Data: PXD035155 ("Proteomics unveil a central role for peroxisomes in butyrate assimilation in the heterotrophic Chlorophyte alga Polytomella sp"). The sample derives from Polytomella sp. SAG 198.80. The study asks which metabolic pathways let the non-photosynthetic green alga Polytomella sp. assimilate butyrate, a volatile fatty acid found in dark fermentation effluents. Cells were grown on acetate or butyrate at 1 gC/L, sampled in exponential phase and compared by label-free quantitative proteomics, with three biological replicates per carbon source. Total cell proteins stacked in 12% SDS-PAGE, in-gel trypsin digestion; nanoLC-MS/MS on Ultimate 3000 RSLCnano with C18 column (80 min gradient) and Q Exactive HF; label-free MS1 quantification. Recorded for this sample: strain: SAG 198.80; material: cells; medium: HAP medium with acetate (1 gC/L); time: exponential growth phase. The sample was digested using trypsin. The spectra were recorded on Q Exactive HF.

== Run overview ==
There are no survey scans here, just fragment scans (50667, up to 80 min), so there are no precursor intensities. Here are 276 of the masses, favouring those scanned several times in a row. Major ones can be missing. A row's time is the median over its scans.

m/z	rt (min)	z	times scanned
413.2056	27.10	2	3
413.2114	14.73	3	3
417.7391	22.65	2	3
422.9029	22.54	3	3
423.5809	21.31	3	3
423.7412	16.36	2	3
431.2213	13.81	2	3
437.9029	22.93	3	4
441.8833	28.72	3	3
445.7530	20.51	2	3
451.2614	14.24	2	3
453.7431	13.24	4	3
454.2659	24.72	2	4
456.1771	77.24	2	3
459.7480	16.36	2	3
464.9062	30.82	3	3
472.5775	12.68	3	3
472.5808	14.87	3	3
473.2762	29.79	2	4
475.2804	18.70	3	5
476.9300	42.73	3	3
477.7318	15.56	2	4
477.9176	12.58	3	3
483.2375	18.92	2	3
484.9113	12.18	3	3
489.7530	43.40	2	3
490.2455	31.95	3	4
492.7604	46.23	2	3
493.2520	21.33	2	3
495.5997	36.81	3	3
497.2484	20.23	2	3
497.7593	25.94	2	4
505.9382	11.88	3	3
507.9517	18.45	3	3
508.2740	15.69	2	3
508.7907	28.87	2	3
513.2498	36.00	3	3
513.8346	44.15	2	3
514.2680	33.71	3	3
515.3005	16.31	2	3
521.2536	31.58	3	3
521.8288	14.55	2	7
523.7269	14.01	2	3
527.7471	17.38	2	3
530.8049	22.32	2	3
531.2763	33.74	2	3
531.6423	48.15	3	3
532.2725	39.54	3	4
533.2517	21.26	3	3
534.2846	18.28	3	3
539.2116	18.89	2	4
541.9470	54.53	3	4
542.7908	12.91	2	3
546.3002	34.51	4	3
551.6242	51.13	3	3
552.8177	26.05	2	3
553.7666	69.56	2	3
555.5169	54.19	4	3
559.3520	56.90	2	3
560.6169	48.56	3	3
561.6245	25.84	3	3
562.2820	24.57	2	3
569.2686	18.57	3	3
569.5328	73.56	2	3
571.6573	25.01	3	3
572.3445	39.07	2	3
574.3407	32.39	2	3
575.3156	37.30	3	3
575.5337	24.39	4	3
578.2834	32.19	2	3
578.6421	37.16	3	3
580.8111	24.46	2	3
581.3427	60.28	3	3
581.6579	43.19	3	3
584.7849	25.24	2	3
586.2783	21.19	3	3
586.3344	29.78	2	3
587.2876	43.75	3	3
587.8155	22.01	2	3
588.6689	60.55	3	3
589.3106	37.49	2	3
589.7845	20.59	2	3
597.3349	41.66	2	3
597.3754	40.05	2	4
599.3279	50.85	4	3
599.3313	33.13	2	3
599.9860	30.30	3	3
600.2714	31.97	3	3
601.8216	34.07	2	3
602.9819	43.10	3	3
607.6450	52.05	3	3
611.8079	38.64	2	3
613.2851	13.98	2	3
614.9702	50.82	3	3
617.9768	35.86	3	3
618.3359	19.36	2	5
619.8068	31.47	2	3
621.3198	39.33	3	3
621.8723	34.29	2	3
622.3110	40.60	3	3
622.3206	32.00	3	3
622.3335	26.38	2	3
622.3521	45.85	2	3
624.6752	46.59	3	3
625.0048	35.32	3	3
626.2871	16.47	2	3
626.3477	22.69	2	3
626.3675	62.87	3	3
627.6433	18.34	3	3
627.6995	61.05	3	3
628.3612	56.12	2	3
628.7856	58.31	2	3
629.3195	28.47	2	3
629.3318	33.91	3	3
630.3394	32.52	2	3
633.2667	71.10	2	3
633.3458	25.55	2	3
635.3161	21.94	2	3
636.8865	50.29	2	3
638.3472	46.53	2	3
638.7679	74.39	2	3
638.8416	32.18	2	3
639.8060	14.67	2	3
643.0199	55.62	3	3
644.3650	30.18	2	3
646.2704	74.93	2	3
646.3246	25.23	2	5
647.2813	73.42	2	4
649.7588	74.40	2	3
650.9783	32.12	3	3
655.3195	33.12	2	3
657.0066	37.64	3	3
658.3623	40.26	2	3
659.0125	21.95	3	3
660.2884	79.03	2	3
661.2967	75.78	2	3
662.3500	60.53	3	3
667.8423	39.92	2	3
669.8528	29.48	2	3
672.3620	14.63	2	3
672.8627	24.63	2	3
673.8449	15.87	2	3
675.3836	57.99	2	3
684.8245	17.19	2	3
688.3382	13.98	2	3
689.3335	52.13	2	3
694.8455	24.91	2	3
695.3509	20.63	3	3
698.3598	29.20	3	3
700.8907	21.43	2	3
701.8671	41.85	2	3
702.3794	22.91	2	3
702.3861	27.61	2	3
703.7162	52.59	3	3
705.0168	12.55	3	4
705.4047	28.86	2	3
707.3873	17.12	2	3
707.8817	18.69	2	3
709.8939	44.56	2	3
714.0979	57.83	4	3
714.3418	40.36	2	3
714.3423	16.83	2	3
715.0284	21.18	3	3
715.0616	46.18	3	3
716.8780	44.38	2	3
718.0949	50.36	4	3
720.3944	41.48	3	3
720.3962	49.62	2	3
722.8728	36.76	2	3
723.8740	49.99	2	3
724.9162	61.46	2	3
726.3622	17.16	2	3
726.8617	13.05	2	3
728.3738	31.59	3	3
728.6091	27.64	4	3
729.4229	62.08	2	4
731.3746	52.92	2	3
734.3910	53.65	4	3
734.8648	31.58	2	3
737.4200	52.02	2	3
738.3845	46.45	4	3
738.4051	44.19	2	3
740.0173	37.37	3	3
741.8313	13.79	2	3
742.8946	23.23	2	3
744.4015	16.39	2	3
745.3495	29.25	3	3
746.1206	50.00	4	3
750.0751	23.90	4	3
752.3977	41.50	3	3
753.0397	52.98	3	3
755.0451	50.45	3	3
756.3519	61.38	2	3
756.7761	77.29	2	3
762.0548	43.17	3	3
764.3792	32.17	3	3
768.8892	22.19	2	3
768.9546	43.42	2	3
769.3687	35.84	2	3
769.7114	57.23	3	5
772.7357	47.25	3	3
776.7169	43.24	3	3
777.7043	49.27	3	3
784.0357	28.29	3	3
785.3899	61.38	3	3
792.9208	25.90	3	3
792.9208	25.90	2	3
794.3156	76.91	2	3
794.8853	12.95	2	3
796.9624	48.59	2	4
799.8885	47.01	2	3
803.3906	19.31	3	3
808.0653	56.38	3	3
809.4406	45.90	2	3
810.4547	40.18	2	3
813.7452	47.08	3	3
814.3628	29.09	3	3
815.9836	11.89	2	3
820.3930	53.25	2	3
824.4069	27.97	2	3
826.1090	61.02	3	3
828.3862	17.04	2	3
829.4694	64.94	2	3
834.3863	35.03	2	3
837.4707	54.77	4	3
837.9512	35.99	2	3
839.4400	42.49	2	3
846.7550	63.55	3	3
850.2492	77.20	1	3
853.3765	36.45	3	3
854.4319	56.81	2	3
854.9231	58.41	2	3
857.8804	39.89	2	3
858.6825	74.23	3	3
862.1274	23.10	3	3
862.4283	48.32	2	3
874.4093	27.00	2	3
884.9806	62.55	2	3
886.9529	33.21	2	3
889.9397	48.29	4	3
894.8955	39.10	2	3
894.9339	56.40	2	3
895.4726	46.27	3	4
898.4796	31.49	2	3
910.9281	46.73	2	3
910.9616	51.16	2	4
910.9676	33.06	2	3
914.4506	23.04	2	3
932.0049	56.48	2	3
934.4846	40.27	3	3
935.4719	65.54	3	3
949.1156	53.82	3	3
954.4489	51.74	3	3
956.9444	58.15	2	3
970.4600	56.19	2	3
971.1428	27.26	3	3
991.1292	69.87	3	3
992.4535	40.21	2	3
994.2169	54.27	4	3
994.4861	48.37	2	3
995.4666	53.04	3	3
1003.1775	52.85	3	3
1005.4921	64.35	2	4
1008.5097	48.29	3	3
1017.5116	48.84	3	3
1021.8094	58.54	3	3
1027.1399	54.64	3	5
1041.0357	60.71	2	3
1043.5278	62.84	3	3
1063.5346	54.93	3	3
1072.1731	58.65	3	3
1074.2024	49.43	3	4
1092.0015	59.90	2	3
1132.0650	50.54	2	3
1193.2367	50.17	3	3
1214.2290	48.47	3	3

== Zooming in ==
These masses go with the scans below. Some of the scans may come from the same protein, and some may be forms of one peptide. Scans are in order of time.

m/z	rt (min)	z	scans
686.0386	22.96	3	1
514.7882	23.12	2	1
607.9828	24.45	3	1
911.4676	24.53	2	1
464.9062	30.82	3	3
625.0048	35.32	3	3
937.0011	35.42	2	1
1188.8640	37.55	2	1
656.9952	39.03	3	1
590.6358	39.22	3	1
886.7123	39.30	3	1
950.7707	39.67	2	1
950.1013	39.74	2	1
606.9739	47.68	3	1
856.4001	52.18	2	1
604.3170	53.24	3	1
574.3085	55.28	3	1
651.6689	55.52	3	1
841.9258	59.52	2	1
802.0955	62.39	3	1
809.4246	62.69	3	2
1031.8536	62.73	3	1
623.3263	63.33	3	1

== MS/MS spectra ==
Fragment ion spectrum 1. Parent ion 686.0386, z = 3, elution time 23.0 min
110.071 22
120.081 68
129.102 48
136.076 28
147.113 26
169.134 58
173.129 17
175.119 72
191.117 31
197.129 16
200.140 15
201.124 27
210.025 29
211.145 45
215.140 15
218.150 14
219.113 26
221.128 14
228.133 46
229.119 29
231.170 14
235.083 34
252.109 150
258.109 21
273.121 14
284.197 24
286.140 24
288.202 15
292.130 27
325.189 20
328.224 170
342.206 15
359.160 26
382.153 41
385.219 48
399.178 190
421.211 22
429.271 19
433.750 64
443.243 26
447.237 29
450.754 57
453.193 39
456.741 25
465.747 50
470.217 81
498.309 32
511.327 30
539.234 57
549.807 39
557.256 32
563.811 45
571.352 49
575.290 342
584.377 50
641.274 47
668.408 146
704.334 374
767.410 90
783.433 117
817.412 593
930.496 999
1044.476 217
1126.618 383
Peak assignments: 175.12 y1 +R, 447.24 y4 +ANS, 575.29 y6 +GA, 704.33 y7 +E, 817.41 y8 +L, 930.50 b8, 465.75 b8^2, 1126.62 b10 +PV, 563.81 b10^2, 359.16 y3-17, 211.15 b2-17, 456.74 b8-18^2, 169.13 int PV-28, 173.13 int TV-28, 191.12 int FA-28, 197.13 int PV, 201.12 int TV, 219.11 int FA, 258.11 int EGA, 273.12 int ANS, 110.07 Imm-H, 120.08 Imm-F
What it could be:
#1 VKHFATVM[Oxidation]PVLLEGAANSR | 90%
Source protein: TOG domain-containing protein (PPAR00522_LOCUS16125, A0A7S0VCH6, Polytomella parva)

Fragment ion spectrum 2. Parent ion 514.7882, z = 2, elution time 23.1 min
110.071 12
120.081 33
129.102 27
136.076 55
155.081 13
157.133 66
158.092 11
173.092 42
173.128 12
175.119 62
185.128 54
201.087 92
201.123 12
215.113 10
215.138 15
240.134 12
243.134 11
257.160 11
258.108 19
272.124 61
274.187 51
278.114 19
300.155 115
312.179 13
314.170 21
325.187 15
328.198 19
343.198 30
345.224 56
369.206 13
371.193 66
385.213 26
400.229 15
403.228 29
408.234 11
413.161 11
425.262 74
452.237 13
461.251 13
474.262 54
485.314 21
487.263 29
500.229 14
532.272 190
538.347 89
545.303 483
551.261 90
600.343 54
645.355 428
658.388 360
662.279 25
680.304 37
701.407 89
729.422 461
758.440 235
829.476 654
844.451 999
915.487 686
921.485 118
Peak assignments: 175.12 y1 +R, 345.22 y3 +IG, 474.26 y4 +E, 545.30 y5 +A, 658.39 y6 +I, 729.42 y7 +A, 844.45 y8 +D, 915.49 y9 +A, 185.13 b2 +IA, 300.16 b3 +D, 371.19 b4 +A, 158.09 y1-17, 215.11 y2-17, 328.20 y3-17, 157.13 a2, 343.20 a4, 215.14 int EI-28, 243.13 int EI, 258.11 int ADA, 314.17 int IAE
What it could be:
#1 IADAIAEIGR | 99%
Source protein: TOG domain-containing protein (PPAR00522_LOCUS16125, A0A7S0VCH6, Polytomella parva)
Probable second peptide in the scan: AEALLEEVR/2 at m/z 515.28, with 201.09 b2, 272.12 b3, 274.19 y2, 403.23 y3, 532.27 y4, 645.36 y5, 758.44 y6, 829.48 y7

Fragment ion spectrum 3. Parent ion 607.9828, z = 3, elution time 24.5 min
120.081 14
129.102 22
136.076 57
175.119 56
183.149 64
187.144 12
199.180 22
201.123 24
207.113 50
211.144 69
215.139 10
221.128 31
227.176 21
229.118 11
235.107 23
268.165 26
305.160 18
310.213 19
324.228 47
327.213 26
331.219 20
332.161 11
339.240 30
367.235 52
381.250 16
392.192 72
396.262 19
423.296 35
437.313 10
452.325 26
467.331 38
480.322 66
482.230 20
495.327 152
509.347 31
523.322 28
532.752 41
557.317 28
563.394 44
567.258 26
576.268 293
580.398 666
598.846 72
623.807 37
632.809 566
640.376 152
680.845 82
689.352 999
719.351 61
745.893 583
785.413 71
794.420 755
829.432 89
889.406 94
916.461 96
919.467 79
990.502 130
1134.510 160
Peak assignments: 175.12 y1 +R, 331.22 y2 +R, 482.23 y8^2, 532.75 y9^2 +T, 576.27 y10^2 +S, 632.81 y11^2 +L, 689.35 y12^2 +L, 745.89 y13^2 +L, 794.42 y14^2 +P, 235.11 b2 +YA, 332.16 b3 +P, 889.41 y7-17, 1134.51 y10-17, 567.26 y10-18^2, 623.81 y11-18^2, 785.41 y14-18^2, 207.11 a2, 183.15 int PL-28, 199.18 int LL-28, 201.12 int LS, 211.14 int PL, 227.18 int LL, 324.23 int PLL, 437.31 int PLLL, 136.08 Imm-Y
What it could be:
#1 YAPLLLSTGTSEEERR | 99%
Source protein: TOG domain-containing protein (PPAR00522_LOCUS16125, A0A7S0VCH6, Polytomella parva)

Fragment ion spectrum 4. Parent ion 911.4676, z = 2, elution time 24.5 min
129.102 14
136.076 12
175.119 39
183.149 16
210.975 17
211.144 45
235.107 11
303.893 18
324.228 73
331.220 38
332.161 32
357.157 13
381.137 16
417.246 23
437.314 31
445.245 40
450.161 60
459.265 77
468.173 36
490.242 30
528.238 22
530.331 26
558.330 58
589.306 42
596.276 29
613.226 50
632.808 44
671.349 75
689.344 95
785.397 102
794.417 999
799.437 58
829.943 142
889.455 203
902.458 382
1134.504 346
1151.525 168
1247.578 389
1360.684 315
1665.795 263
Same neutral mass as scan 3, at another charge and at about the same time. The peaks in common include that scan's b2, b3, y1, y2, y11^2, y12^2 and y14^2.
Peak assignments: 175.12 y1 +R, 331.22 y2 +R, 589.31 y4 +EE, 1151.53 y10, 632.81 y11^2 +L, 689.34 y12^2 +L, 794.42 y14^2 +PL, 829.94 y15^2 +A, 235.11 b2 +YA, 332.16 b3 +P, 445.25 b4 +L, 558.33 b5 +L, 1134.50 y10-17, 1247.58 y11-17, 1360.68 y12-17, 417.25 a4, 530.33 a5, 902.46 prec-18^2, 183.15 int PL-28, 211.14 int PL, 324.23 int PLL, 437.31 int PLLL, 136.08 Imm-Y
What it could be:
#1 YAPLLLSTGTSEEERR | 99%
Source protein: TOG domain-containing protein (PPAR00522_LOCUS16125, A0A7S0VCH6, Polytomella parva)

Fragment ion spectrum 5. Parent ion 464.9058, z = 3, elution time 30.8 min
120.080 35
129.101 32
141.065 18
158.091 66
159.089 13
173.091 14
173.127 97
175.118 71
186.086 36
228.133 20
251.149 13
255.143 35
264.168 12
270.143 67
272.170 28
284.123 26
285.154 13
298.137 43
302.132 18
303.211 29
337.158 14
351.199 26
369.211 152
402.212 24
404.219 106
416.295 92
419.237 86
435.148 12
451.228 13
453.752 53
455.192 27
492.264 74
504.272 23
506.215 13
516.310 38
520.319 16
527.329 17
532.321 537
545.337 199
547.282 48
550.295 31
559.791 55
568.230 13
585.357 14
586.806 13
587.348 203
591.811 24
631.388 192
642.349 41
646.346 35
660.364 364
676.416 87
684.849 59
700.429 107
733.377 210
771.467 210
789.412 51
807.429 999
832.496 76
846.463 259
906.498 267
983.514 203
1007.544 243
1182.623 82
Peak assignments: 175.12 y1 +R, 303.21 y2 +K, 416.30 y3 +L, 545.34 y4 +E, 660.36 y5 +D, 807.43 y6 +F, 404.22 y6^2, 906.50 y7 +V, 453.75 y7^2, 1007.54 y8 +T, 504.27 y8^2, 186.09 b2 +NA, 527.33 y4-18, 264.17 y4-18^2, 642.35 y5-18, 789.41 y6-18, 559.79 y9-18^2, 158.09 a2, 284.12 int AET-18, 302.13 int AET, 120.08 Imm-F
What it could be:
#1 NAAETVFDELKR | 99%
Source protein: TOG domain-containing protein (PPAR00522_LOCUS16125, A0A7S0VCH6, Polytomella parva)

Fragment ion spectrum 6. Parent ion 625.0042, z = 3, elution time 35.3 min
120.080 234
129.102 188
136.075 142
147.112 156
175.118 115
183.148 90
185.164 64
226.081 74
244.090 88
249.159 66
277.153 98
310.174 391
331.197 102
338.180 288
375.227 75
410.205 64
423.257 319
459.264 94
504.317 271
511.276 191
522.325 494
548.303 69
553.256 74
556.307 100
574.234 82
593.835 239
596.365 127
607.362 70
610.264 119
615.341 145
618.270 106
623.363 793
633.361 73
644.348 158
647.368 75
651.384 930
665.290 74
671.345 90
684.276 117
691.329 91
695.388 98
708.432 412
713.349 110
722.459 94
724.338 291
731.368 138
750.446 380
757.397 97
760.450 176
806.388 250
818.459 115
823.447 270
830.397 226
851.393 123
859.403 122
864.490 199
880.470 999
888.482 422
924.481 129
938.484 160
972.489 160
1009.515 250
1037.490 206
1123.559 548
Peak assignments: 147.11 y1 +K, 310.17 y2 +Y, 423.26 y3 +L, 522.33 y4 +V, 708.43 y6 +SV, 823.45 y7 +D, 880.47 y8 +G, 1009.52 y9 +E, 1123.56 y10 +N, 504.32 b4, 651.38 b5 +F, 750.45 b6 +V, 864.49 b7 +N, 129.10 y1-18, 633.36 b5-18, 722.46 a6, 226.08 int NE-18, 244.09 int NE, 249.16 int LY-28, 277.15 int LY, 410.21 int YFV, 120.08 Imm-F, 136.08 Imm-Y
What it could be:
#1 KVLYFVNEGDSVVLYK | 99%
Source protein: TOG domain-containing protein (PPAR00522_LOCUS16125, A0A7S0VCH6, Polytomella parva)

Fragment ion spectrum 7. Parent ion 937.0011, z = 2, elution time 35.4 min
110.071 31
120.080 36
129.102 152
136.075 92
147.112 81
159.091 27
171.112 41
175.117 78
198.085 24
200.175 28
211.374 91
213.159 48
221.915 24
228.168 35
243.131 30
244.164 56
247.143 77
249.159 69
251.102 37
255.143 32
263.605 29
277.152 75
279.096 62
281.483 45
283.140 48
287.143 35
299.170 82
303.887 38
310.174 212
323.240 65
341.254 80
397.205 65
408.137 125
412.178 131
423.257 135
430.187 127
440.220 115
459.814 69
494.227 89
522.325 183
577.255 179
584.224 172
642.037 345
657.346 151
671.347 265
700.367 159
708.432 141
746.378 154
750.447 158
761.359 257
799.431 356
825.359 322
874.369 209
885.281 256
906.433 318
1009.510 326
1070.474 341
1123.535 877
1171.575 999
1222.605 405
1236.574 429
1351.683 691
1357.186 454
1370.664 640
Same neutral mass as scan 6, at another charge and at about the same time. Shared peaks include scan 6's b6, y1, y2, y3, y4, y6, y9 and y10.
Peak assignments: 147.11 y1 +K, 310.17 y2 +Y, 423.26 y3 +L, 522.33 y4 +V, 708.43 y6 +SV, 1009.51 y9 +EGD, 1123.54 y10 +N, 1222.61 y11 +V, 228.17 b2 +KV, 341.25 b3 +L, 750.45 b6 +YFV, 1351.68 b12, 129.10 y1-18, 323.24 b3-18, 200.18 a2, 120.08 Imm-F, 136.08 Imm-Y
What it could be:
#1 KVLYFVNEGDSVVLYK | 99%
Source protein: TOG domain-containing protein (PPAR00522_LOCUS16125, A0A7S0VCH6, Polytomella parva)

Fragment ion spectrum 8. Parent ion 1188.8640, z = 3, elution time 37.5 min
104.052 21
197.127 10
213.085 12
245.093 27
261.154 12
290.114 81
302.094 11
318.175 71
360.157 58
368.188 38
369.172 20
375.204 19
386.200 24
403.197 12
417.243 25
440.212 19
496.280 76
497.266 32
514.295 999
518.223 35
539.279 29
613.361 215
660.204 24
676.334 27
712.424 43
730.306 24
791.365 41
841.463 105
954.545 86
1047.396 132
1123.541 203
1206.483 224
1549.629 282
Peak assignments: 261.15 y2 +NK, 318.18 y3 +G, 417.24 y4 +V, 514.30 y5 +P, 613.36 y6 +V, 712.42 y7 +V, 841.46 y8 +E, 954.55 y9 +L, 290.11 b3 +SAM, 403.20 b4 +L, 518.22 b5 +D, 730.31 b7 +PD, 497.27 y5-17, 375.20 a4, 197.13 int VP, 213.09 int DP, 302.09 int DDA, 360.16 int MLD, 368.19 int PVGN, 440.21 int PDVQ, 539.28 int PDVQV, 676.33 int PDVQVH, 104.05 Imm-M
What it could be:
#1 SAMLDPDVQVHDANDDLDDADDQDLEVVPVGNK | 90%
Source protein: TOG domain-containing protein (PPAR00522_LOCUS16125, A0A7S0VCH6, Polytomella parva)

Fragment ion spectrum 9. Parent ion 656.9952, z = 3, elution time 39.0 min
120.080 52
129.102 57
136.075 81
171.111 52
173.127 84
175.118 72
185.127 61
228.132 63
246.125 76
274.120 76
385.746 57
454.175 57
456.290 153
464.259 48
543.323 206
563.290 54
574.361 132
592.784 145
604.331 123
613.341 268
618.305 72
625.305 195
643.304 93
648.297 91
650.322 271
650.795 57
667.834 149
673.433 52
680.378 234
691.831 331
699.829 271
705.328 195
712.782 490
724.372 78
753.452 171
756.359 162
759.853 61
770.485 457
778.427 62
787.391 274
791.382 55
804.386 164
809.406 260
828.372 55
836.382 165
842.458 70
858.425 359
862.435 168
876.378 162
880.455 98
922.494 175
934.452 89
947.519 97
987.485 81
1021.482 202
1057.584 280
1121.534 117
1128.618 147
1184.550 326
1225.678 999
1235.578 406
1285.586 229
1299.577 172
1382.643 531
Peak assignments: 175.12 y1 +R, 456.29 y4 +PLA, 543.32 y5 +S, 680.38 y6 +H, 809.41 y7 +E, 922.49 y8 +L, 1184.55 y10 +DM[Oxidation], 592.78 y10^2, 1299.58 y11 +D, 699.83 y12^2 +V, 756.36 y13^2 +L, 836.38 y14^2 +C[Carbamidomethyl], 185.13 b2 +IA, 862.44 b15^2, 667.83 y12-64^2, 724.37 y13-64^2, 804.39 y14-64^2
What it could be:
#1 IAIC[Carbamidomethyl]LVDDM[Oxidation]LEHSPLAR | 99%
Source protein: TOG domain-containing protein (PPAR00522_LOCUS16125, A0A7S0VCH6, Polytomella parva)

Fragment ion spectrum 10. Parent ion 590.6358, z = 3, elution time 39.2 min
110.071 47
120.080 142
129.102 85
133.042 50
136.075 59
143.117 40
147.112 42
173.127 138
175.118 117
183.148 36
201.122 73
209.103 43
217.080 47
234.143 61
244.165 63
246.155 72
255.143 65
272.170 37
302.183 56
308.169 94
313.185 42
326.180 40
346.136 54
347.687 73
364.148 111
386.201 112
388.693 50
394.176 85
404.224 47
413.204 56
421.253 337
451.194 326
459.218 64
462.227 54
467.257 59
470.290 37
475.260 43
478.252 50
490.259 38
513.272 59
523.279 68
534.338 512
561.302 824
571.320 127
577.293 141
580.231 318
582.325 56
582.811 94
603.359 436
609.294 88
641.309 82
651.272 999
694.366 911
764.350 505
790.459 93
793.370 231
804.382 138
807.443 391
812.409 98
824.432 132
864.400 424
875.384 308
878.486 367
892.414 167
Peak assignments: 147.11 y1 +K, 234.14 y2 +S, 394.18 y3 +C[Carbamidomethyl], 451.19 y4 +G, 580.23 y5 +E, 651.27 y6 +A, 764.35 y7 +I, 892.41 y8 +Q, 209.10 b2 +HA, 308.17 b3 +V, 421.25 b4 +L, 534.34 b5 +I, 694.37 b6 +C[Carbamidomethyl], 347.69 b6^2, 807.44 b7 +L, 404.22 b7^2, 878.49 b8 +A, 129.10 y1-18, 875.38 y8-17, 313.19 int LAQ, 110.07 Imm-H, 133.04 Imm-C(cam)
What it could be:
#1 HAVLIC[Carbamidomethyl]LAQIAEGC[Carbamidomethyl]SK | 99%
Source protein: TOG domain-containing protein (PPAR00522_LOCUS16125, A0A7S0VCH6, Polytomella parva)

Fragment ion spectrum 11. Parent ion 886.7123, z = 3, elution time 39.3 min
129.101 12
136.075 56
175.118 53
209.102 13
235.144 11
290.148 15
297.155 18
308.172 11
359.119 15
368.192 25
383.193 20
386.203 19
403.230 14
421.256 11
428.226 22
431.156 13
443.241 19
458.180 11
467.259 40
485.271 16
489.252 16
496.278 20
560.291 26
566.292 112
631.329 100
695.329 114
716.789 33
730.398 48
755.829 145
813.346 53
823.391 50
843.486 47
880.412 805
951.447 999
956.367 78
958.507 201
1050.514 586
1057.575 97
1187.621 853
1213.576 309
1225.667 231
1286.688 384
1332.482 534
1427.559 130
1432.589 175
Peak assignments: 175.12 y1 +R, 290.15 y2 +D, 403.23 y3 +L, 566.29 y4 +Y, 695.33 y5 +E, 823.39 y6 +Q, 880.41 y7 +G, 951.45 y8 +A, 1050.51 y9 +V, 1213.58 y10 +Y, 458.18 b5, 1332.48 b14, 386.20 y3-17, 956.37 b10-18, 1427.56 b15-18, 359.12 int NED, 136.08 Imm-Y
What it could be:
#1 GDGLDSNEDAGEGDLYVAGQEYLDR | 99%
Source protein: TOG domain-containing protein (PPAR00522_LOCUS16125, A0A7S0VCH6, Polytomella parva)

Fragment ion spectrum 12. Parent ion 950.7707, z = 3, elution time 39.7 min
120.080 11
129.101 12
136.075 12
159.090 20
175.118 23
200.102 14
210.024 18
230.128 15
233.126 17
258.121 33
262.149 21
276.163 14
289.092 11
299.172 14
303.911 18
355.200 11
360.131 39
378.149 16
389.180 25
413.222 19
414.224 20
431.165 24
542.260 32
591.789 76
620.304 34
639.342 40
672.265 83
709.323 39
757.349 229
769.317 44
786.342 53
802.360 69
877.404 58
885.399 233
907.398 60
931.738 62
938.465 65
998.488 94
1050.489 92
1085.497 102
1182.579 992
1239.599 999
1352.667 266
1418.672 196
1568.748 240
Peak assignments: 175.12 y1 +R, 276.16 y2 +T, 413.22 y3 +H, 542.26 y4 +E, 757.35 y6 +SQ, 885.40 y7 +Q, 998.49 y8 +L, 1182.58 y10 +PS, 591.79 y10^2, 1239.60 y11 +G, 620.30 y11^2, 1352.67 y12 +L, 1568.75 y14 +TD, 258.12 b2 +WA, 230.13 a2, 200.10 int QA, 289.09 int C[Carbamidomethyl]Q, 360.13 int AC[Carbamidomethyl]Q, 431.17 int AAC[Carbamidomethyl]Q, 120.08 Imm-F, 159.09 Imm-W
What it could be:
#1 WAAC[Carbamidomethyl]QALGQM[Oxidation]FTDLGPSLQSQEHTR with an M+2 precursor | 55%
#2 WAAC[Carbamidomethyl]Q[Deamidated]ALGQM[Oxidation]FTDLGPSLQSQEHTR with an M+1 precursor | 20%
#3 WAAC[Carbamidomethyl]QALGQ[Deamidated]M[Oxidation]FTDLGPSLQSQEHTR with an M+1 precursor | 10%
Deamidation and a 13C precursor both add about 1 Da.
Source protein: TOG domain-containing protein (PPAR00522_LOCUS16125, A0A7S0VCH6, Polytomella parva)

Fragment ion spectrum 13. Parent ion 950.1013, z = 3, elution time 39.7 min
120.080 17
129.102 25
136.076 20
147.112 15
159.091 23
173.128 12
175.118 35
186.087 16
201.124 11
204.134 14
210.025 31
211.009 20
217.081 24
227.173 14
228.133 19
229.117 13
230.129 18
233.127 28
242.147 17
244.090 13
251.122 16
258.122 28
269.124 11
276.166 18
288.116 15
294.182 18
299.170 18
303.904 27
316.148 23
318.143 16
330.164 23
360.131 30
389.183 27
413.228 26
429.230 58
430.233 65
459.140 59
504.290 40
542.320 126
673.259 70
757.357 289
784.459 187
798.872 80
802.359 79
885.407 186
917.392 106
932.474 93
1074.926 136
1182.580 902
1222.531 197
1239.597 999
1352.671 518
Peak assignments: 175.12 y1 +R, 276.17 y2 +T, 413.23 y3 +H, 757.36 y6 +SQE, 885.41 y7 +Q, 1182.58 y10 +PSL, 1239.60 y11 +G, 1352.67 y12 +L, 258.12 b2 +WA, 230.13 a2, 173.13 int SL-28, 186.09 int GQ, 201.12 int SL, 217.08 int TD, 229.12 int DL, 242.15 int LQ, 299.17 int LGQ, 330.16 int TDL, 360.13 int AC[Carbamidomethyl]Q, 120.08 Imm-F, 159.09 Imm-W
What it could be:
#1 WAAC[Carbamidomethyl]QALGQM[Oxidation]FTDLGPSLQSQEHTR | 90%
Source protein: TOG domain-containing protein (PPAR00522_LOCUS16125, A0A7S0VCH6, Polytomella parva)

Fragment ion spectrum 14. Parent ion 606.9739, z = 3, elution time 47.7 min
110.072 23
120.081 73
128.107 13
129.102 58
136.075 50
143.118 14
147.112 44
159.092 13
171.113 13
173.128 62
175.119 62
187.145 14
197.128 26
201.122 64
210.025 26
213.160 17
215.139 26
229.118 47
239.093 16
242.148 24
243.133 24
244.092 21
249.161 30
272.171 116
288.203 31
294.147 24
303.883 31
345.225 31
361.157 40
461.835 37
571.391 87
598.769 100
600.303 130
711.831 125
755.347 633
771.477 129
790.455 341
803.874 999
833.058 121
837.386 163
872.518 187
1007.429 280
Peak assignments: 175.12 y1 +R, 272.17 y2 +P, 600.30 y5 +AQE, 711.83 y12^2, 755.35 y13^2 +S, 803.87 y14^2 +P, 213.16 b2 +LV, 173.13 int SL-28, 197.13 int VP, 201.12 int SL
What it could be:
#1 LVPSLLNVMDDAQEPR with a sodium ion in place of a proton (+21.982 Da); the site is not settled | 30%
Source protein: TOG domain-containing protein (PPAR00522_LOCUS16125, A0A7S0VCH6, Polytomella parva), if the peptide is right

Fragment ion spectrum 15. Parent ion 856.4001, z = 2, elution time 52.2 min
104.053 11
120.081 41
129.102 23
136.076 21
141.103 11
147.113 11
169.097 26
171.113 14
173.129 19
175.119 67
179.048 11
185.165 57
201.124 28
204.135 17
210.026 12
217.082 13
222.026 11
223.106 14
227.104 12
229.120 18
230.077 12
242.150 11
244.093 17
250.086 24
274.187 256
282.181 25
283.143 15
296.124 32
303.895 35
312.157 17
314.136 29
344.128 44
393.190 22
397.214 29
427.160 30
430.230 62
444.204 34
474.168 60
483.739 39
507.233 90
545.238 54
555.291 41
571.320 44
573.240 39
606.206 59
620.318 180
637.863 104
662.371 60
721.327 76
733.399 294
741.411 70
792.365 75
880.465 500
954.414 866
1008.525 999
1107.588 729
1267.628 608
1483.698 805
Peak assignments: 175.12 y1 +R, 393.19 y3 +SM, 507.23 y4 +N, 620.32 y5 +L, 733.40 y6 +L, 880.47 y7 +F, 1008.53 y8 +Q, 1107.59 y9 +V, 1267.63 y10 +C[Carbamidomethyl], 1483.70 y12 +DT, 344.13 b3 +MPD, 427.16 b4-18, 217.08 int DT, 296.12 int PDT-18, 314.14 int PDT, 104.05 Imm-M, 120.08 Imm-F
What it could be:
#1 MPDTC[Carbamidomethyl]VQFLLNSMR | 99%
Source protein: TOG domain-containing protein (PPAR00522_LOCUS16125, A0A7S0VCH6, Polytomella parva)

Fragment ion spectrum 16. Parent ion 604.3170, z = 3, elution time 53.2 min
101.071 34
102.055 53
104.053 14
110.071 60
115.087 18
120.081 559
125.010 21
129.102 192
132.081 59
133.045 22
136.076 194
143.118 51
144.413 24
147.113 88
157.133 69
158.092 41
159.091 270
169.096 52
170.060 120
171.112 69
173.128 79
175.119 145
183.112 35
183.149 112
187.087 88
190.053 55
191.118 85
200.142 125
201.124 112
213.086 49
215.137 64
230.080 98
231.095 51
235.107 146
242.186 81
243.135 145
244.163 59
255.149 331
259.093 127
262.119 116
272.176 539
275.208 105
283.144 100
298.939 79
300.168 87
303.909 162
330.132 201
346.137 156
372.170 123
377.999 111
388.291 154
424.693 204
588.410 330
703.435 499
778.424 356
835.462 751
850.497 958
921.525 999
Peak assignments: 147.11 y1 +K, 275.21 y2 +K, 388.29 y3 +L, 588.41 y5 +TV, 703.44 y6 +D, 850.50 y7 +F, 921.53 y8 +A, 300.17 b2 +WI, 129.10 y1-18, 272.18 a2, 173.13 int TV-28, 183.11 int TV-18, 201.12 int TV, 215.14 int IE-28, 231.10 int EE-28, 242.19 int LK, 243.14 int IE, 259.09 int EE, 262.12 int FN, 330.13 int EEA, 102.06 Imm-E, 120.08 Imm-F, 159.09 Imm-W
What it could be:
#1 WIEEAFNAFDTVLKK | 99%
Source protein: TOG domain-containing protein (PPAR00522_LOCUS16125, A0A7S0VCH6, Polytomella parva)

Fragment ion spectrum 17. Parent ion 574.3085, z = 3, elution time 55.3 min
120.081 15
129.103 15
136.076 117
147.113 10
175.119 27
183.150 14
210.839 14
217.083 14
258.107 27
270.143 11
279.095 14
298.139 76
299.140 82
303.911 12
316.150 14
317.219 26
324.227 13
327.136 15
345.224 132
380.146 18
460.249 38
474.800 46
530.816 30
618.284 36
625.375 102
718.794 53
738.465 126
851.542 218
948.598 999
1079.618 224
Peak assignments: 175.12 y1 +R, 625.38 y5, 738.47 y6 +L, 851.54 y7 +L, 948.60 y8 +P, 474.80 y8^2, 1079.62 y9 +M, 327.14 b2 +YY, 299.14 a2, 217.08 int DT, 279.10 int YD, 298.14 int DTV-18, 316.15 int DTV, 324.23 int PLL, 380.15 int YDT, 136.08 Imm-Y
What it could be:
#1 YYDTVMPLLSHILR | 99%
Source protein: TOG domain-containing protein (PPAR00522_LOCUS16125, A0A7S0VCH6, Polytomella parva)

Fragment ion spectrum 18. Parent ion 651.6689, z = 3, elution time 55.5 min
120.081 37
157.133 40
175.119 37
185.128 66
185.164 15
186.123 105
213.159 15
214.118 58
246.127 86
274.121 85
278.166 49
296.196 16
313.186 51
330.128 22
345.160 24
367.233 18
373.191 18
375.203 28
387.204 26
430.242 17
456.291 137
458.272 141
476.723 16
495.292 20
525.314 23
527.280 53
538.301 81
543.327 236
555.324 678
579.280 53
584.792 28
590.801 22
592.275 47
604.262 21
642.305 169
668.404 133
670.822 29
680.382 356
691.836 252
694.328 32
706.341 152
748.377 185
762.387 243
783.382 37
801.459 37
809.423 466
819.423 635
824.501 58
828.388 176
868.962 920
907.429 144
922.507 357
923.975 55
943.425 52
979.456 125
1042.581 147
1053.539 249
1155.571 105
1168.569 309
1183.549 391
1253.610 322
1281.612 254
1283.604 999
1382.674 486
Relative to scan 9, the neutral mass is about 15.98 Da lighter. Recurring here: that scan's b2, y1, y4, y5, y6, y7 and y8. Shifted by that mass, divided by the ion's charge: scan 9's y10 to 1168.57, y10^2 to 584.79, y11 to 1283.60, y12^2 to 691.84, y13^2 to 748.38.
Peak assignments: 175.12 y1 +R, 456.29 y4 +PLA, 543.33 y5 +S, 680.38 y6 +H, 809.42 y7 +E, 922.51 y8 +L, 1053.54 y9 +M, 527.28 y9^2, 1168.57 y10 +D, 584.79 y10^2, 1283.60 y11 +D, 642.31 y11^2, 1382.67 y12 +V, 691.84 y12^2, 748.38 y13^2 +L, 828.39 y14^2 +C[Carbamidomethyl], 185.13 b2 +IA, 525.31 y5-18, 157.13 a2, 185.16 int LV-28, 213.16 int LV, 246.13 int IC[Carbamidomethyl]-28, 274.12 int IC[Carbamidomethyl], 330.13 int VDD, 345.16 int AIC[Carbamidomethyl], 373.19 int C[Carbamidomethyl]LV, 387.20 int IC[Carbamidomethyl]L
What it could be:
#1 IAIC[Carbamidomethyl]LVDDMLEHSPLAR | 99%
Source protein: TOG domain-containing protein (PPAR00522_LOCUS16125, A0A7S0VCH6, Polytomella parva)

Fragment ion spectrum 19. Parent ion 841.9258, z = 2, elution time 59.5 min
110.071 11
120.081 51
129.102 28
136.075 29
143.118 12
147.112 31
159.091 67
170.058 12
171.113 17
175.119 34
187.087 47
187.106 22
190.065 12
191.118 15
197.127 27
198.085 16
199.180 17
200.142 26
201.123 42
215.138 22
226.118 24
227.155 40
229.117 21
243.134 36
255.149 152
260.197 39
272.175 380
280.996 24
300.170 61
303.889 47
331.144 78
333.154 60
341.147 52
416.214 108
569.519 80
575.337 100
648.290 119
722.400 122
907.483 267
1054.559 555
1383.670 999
Compared with scan 16, this peptide measures about 128.09 Da lighter. Shared peaks include that scan's b2 and y1. Moved by the same mass: scan 16's y3 to 260.20 (y2 here), y6 to 575.34 (y5 here), y7 to 722.40 (y6 here).
Peak assignments: 147.11 y1 +K, 260.20 y2 +L, 575.34 y5 +DTV, 722.40 y6 +F, 907.48 y8 +NA, 1054.56 y9 +F, 1383.67 y12 +EEA, 300.17 b2 +WI, 129.10 y1-18, 272.18 a2, 201.12 int TV, 215.14 int IE-28, 243.13 int IE, 333.15 int AFN, 120.08 Imm-F, 159.09 Imm-W
What it could be:
#1 WIEEAFNAFDTVLK | 99%
Source protein: TOG domain-containing protein (PPAR00522_LOCUS16125, A0A7S0VCH6, Polytomella parva)

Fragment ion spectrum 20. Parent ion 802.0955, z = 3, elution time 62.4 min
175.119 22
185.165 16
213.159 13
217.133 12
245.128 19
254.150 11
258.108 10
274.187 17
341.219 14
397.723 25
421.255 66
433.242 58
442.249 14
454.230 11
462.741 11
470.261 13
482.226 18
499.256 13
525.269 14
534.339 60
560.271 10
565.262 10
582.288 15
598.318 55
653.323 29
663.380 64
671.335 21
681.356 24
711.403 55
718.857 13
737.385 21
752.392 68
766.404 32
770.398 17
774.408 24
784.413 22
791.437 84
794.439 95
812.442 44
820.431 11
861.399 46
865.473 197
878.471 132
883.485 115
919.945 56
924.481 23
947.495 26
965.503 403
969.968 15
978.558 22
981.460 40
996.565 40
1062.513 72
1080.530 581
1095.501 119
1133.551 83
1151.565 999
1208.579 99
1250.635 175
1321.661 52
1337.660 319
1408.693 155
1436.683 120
Peak assignments: 175.12 y1 +R, 274.19 y2 +V, 421.26 y3 +F, 534.34 y4 +L, 663.38 y5 +E, 791.44 y6 +Q, 878.47 y7 +S, 965.50 y8 +S, 1080.53 y9 +D, 1151.57 y10 +A, 1250.64 y11 +V, 1337.66 y12 +S, 1408.69 y13 +A, 213.16 b2 +IV, 341.22 b3 +Q, 470.26 b4 +E, 598.32 b6 +GA, 711.40 b7 +L, 812.44 b8 +T, 883.49 b9 +A, 996.57 b10 +L, 774.41 y6-17, 947.50 y8-18, 1062.51 y9-18, 1133.55 y10-18, 752.39 y14-18^2, 794.44 b8-18, 865.47 b9-18, 978.56 b10-18, 185.17 a2, 258.11 int QE
What it could be:
#1 IVQEGALTALASVADSSQELFVR | 99%
Source protein: TOG domain-containing protein (PPAR00522_LOCUS16125, A0A7S0VCH6, Polytomella parva)

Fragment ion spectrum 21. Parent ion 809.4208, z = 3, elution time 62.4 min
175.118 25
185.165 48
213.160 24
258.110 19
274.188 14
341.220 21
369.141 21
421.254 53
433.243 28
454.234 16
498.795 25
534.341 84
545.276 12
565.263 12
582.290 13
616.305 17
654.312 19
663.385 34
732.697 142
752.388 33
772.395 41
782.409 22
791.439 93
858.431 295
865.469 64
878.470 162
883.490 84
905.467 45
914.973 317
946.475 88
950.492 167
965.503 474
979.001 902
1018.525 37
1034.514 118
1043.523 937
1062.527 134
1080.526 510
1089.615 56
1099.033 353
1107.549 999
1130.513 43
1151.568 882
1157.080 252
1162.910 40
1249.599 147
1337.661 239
Peak assignments: nothing assigned
What it could be: no confident match

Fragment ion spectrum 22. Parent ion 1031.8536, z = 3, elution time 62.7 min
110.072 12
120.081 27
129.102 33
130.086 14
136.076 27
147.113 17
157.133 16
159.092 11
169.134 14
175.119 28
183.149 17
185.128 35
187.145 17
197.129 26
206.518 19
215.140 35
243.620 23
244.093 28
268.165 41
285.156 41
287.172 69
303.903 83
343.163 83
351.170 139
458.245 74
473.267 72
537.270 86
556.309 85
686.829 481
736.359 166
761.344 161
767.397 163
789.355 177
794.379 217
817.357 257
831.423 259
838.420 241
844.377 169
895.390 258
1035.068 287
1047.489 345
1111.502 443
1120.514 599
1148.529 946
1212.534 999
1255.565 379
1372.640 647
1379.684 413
Peak assignments: 147.11 y1 +K, 351.17 y3 +GM[Oxidation], 537.27 y5 +SV, 794.38 y7 +EQ, 1111.50 y10 +SET, 1212.53 y11 +T, 185.13 b2 +AL, 556.31 b6, 1372.64 b13, 129.10 y1-18, 130.09 y1-17, 287.17 y3-64, 831.42 y8-64, 1047.49 y10-64, 157.13 a2, 285.16 int QGV, 343.16 int NEV
What it could be:
#1 ALSQGVQATLC[Carbamidomethyl]NEVLIALTSETEQSVGM[Oxidation]K | 90%
Source protein: TOG domain-containing protein (PPAR00522_LOCUS16125, A0A7S0VCH6, Polytomella parva)

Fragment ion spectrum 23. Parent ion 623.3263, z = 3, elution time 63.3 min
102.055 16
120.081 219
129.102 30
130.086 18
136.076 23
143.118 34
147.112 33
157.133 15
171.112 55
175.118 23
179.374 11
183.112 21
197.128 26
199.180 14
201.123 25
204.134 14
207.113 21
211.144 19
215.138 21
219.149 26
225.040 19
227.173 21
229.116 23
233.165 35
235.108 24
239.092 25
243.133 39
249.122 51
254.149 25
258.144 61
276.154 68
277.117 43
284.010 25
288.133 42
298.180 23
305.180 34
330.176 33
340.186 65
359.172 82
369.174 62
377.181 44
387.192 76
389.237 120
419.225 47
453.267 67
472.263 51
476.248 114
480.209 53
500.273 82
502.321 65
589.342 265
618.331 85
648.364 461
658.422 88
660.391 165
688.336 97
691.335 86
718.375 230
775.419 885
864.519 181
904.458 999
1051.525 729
Peak assignments: 147.11 y1 +K, 276.15 y2 +E, 389.24 y3 +L, 502.32 y4 +L, 660.39 y6 +AS, 775.42 y7 +D, 904.46 y8 +E, 1051.53 y9 +F, 171.11 b2 +VA, 476.25 b5 +ASF, 718.38 b7 +IE, 129.10 y1-18, 130.09 y1-17, 258.14 y2-18, 143.12 a2, 183.11 int SL-18, 199.18 int LL-28, 201.12 int SL, 207.11 int SF-28, 215.14 int IE-28, 227.17 int LL, 229.12 int EV, 235.11 int SF, 243.13 int IE, 249.12 int FE-28, 277.12 int FE, 377.18 int AASF, 419.23 int ASFI, 102.06 Imm-E, 120.08 Imm-F
What it could be:
#1 VAASFIEVFEDASLLEK | 99%
Source protein: TOG domain-containing protein (PPAR00522_LOCUS16125, A0A7S0VCH6, Polytomella parva)

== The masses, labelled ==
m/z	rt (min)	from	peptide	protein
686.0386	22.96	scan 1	VKHFATVM[Oxidation]PVLLEGAANSR	TOG domain-containing protein (A0A7S0VCH6)
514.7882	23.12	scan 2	IADAIAEIGR	TOG domain-containing protein (A0A7S0VCH6)
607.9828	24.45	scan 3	YAPLLLSTGTSEEERR	TOG domain-containing protein (A0A7S0VCH6)
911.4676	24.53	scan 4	YAPLLLSTGTSEEERR	TOG domain-containing protein (A0A7S0VCH6)
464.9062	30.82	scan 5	NAAETVFDELKR	TOG domain-containing protein (A0A7S0VCH6)
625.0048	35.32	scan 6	KVLYFVNEGDSVVLYK	TOG domain-containing protein (A0A7S0VCH6)
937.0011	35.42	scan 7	KVLYFVNEGDSVVLYK	TOG domain-containing protein (A0A7S0VCH6)
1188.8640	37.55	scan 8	SAMLDPDVQVHDANDDLDDADDQDLEVVPVGNK	TOG domain-containing protein (A0A7S0VCH6)
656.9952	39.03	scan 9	IAIC[Carbamidomethyl]LVDDM[Oxidation]LEHSPLAR	TOG domain-containing protein (A0A7S0VCH6)
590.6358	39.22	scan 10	HAVLIC[Carbamidomethyl]LAQIAEGC[Carbamidomethyl]SK	TOG domain-containing protein (A0A7S0VCH6)
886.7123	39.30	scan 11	GDGLDSNEDAGEGDLYVAGQEYLDR	TOG domain-containing protein (A0A7S0VCH6)
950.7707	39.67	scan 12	WAAC[Carbamidomethyl]QALGQM[Oxidation]FTDLGPSLQSQEHTR with an M+2 precursor (uncertain)	TOG domain-containing protein (A0A7S0VCH6)
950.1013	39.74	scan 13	WAAC[Carbamidomethyl]QALGQM[Oxidation]FTDLGPSLQSQEHTR	TOG domain-containing protein (A0A7S0VCH6)
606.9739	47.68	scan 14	LVPSLLNVMDDAQEPR and a sodium ion in place of a proton (+21.982 Da), position not fixed by the fragments (only a guess)	TOG domain-containing protein (A0A7S0VCH6), if the peptide is right
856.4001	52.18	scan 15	MPDTC[Carbamidomethyl]VQFLLNSMR	TOG domain-containing protein (A0A7S0VCH6)
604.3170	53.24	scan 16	WIEEAFNAFDTVLKK	TOG domain-containing protein (A0A7S0VCH6)
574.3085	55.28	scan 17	YYDTVMPLLSHILR	TOG domain-containing protein (A0A7S0VCH6)
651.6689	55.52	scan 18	IAIC[Carbamidomethyl]LVDDMLEHSPLAR	TOG domain-containing protein (A0A7S0VCH6)
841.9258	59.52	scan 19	WIEEAFNAFDTVLK	TOG domain-containing protein (A0A7S0VCH6)
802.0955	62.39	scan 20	IVQEGALTALASVADSSQELFVR	TOG domain-containing protein (A0A7S0VCH6)
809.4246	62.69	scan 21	unknown	-
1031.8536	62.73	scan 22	ALSQGVQATLC[Carbamidomethyl]NEVLIALTSETEQSVGM[Oxidation]K	TOG domain-containing protein (A0A7S0VCH6)
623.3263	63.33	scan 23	VAASFIEVFEDASLLEK	TOG domain-containing protein (A0A7S0VCH6)

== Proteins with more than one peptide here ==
- Scans 1, 2, 3, 4, 5, 6, 7, 8, 9, 10, 11, 12, 13, 15, 16, 17, 18, 19, 20, 22 and 23: 17 peptides of TOG domain-containing protein (PPAR00522_LOCUS16125, A0A7S0VCH6, Polytomella parva). These scans cover residues 32-57, 74-128, 202-218, 336-360, 391-406, 434-458, 516-552, 640-672, 813-827 and 893-944 of its 1150 residues. Scan 14 may belong here too.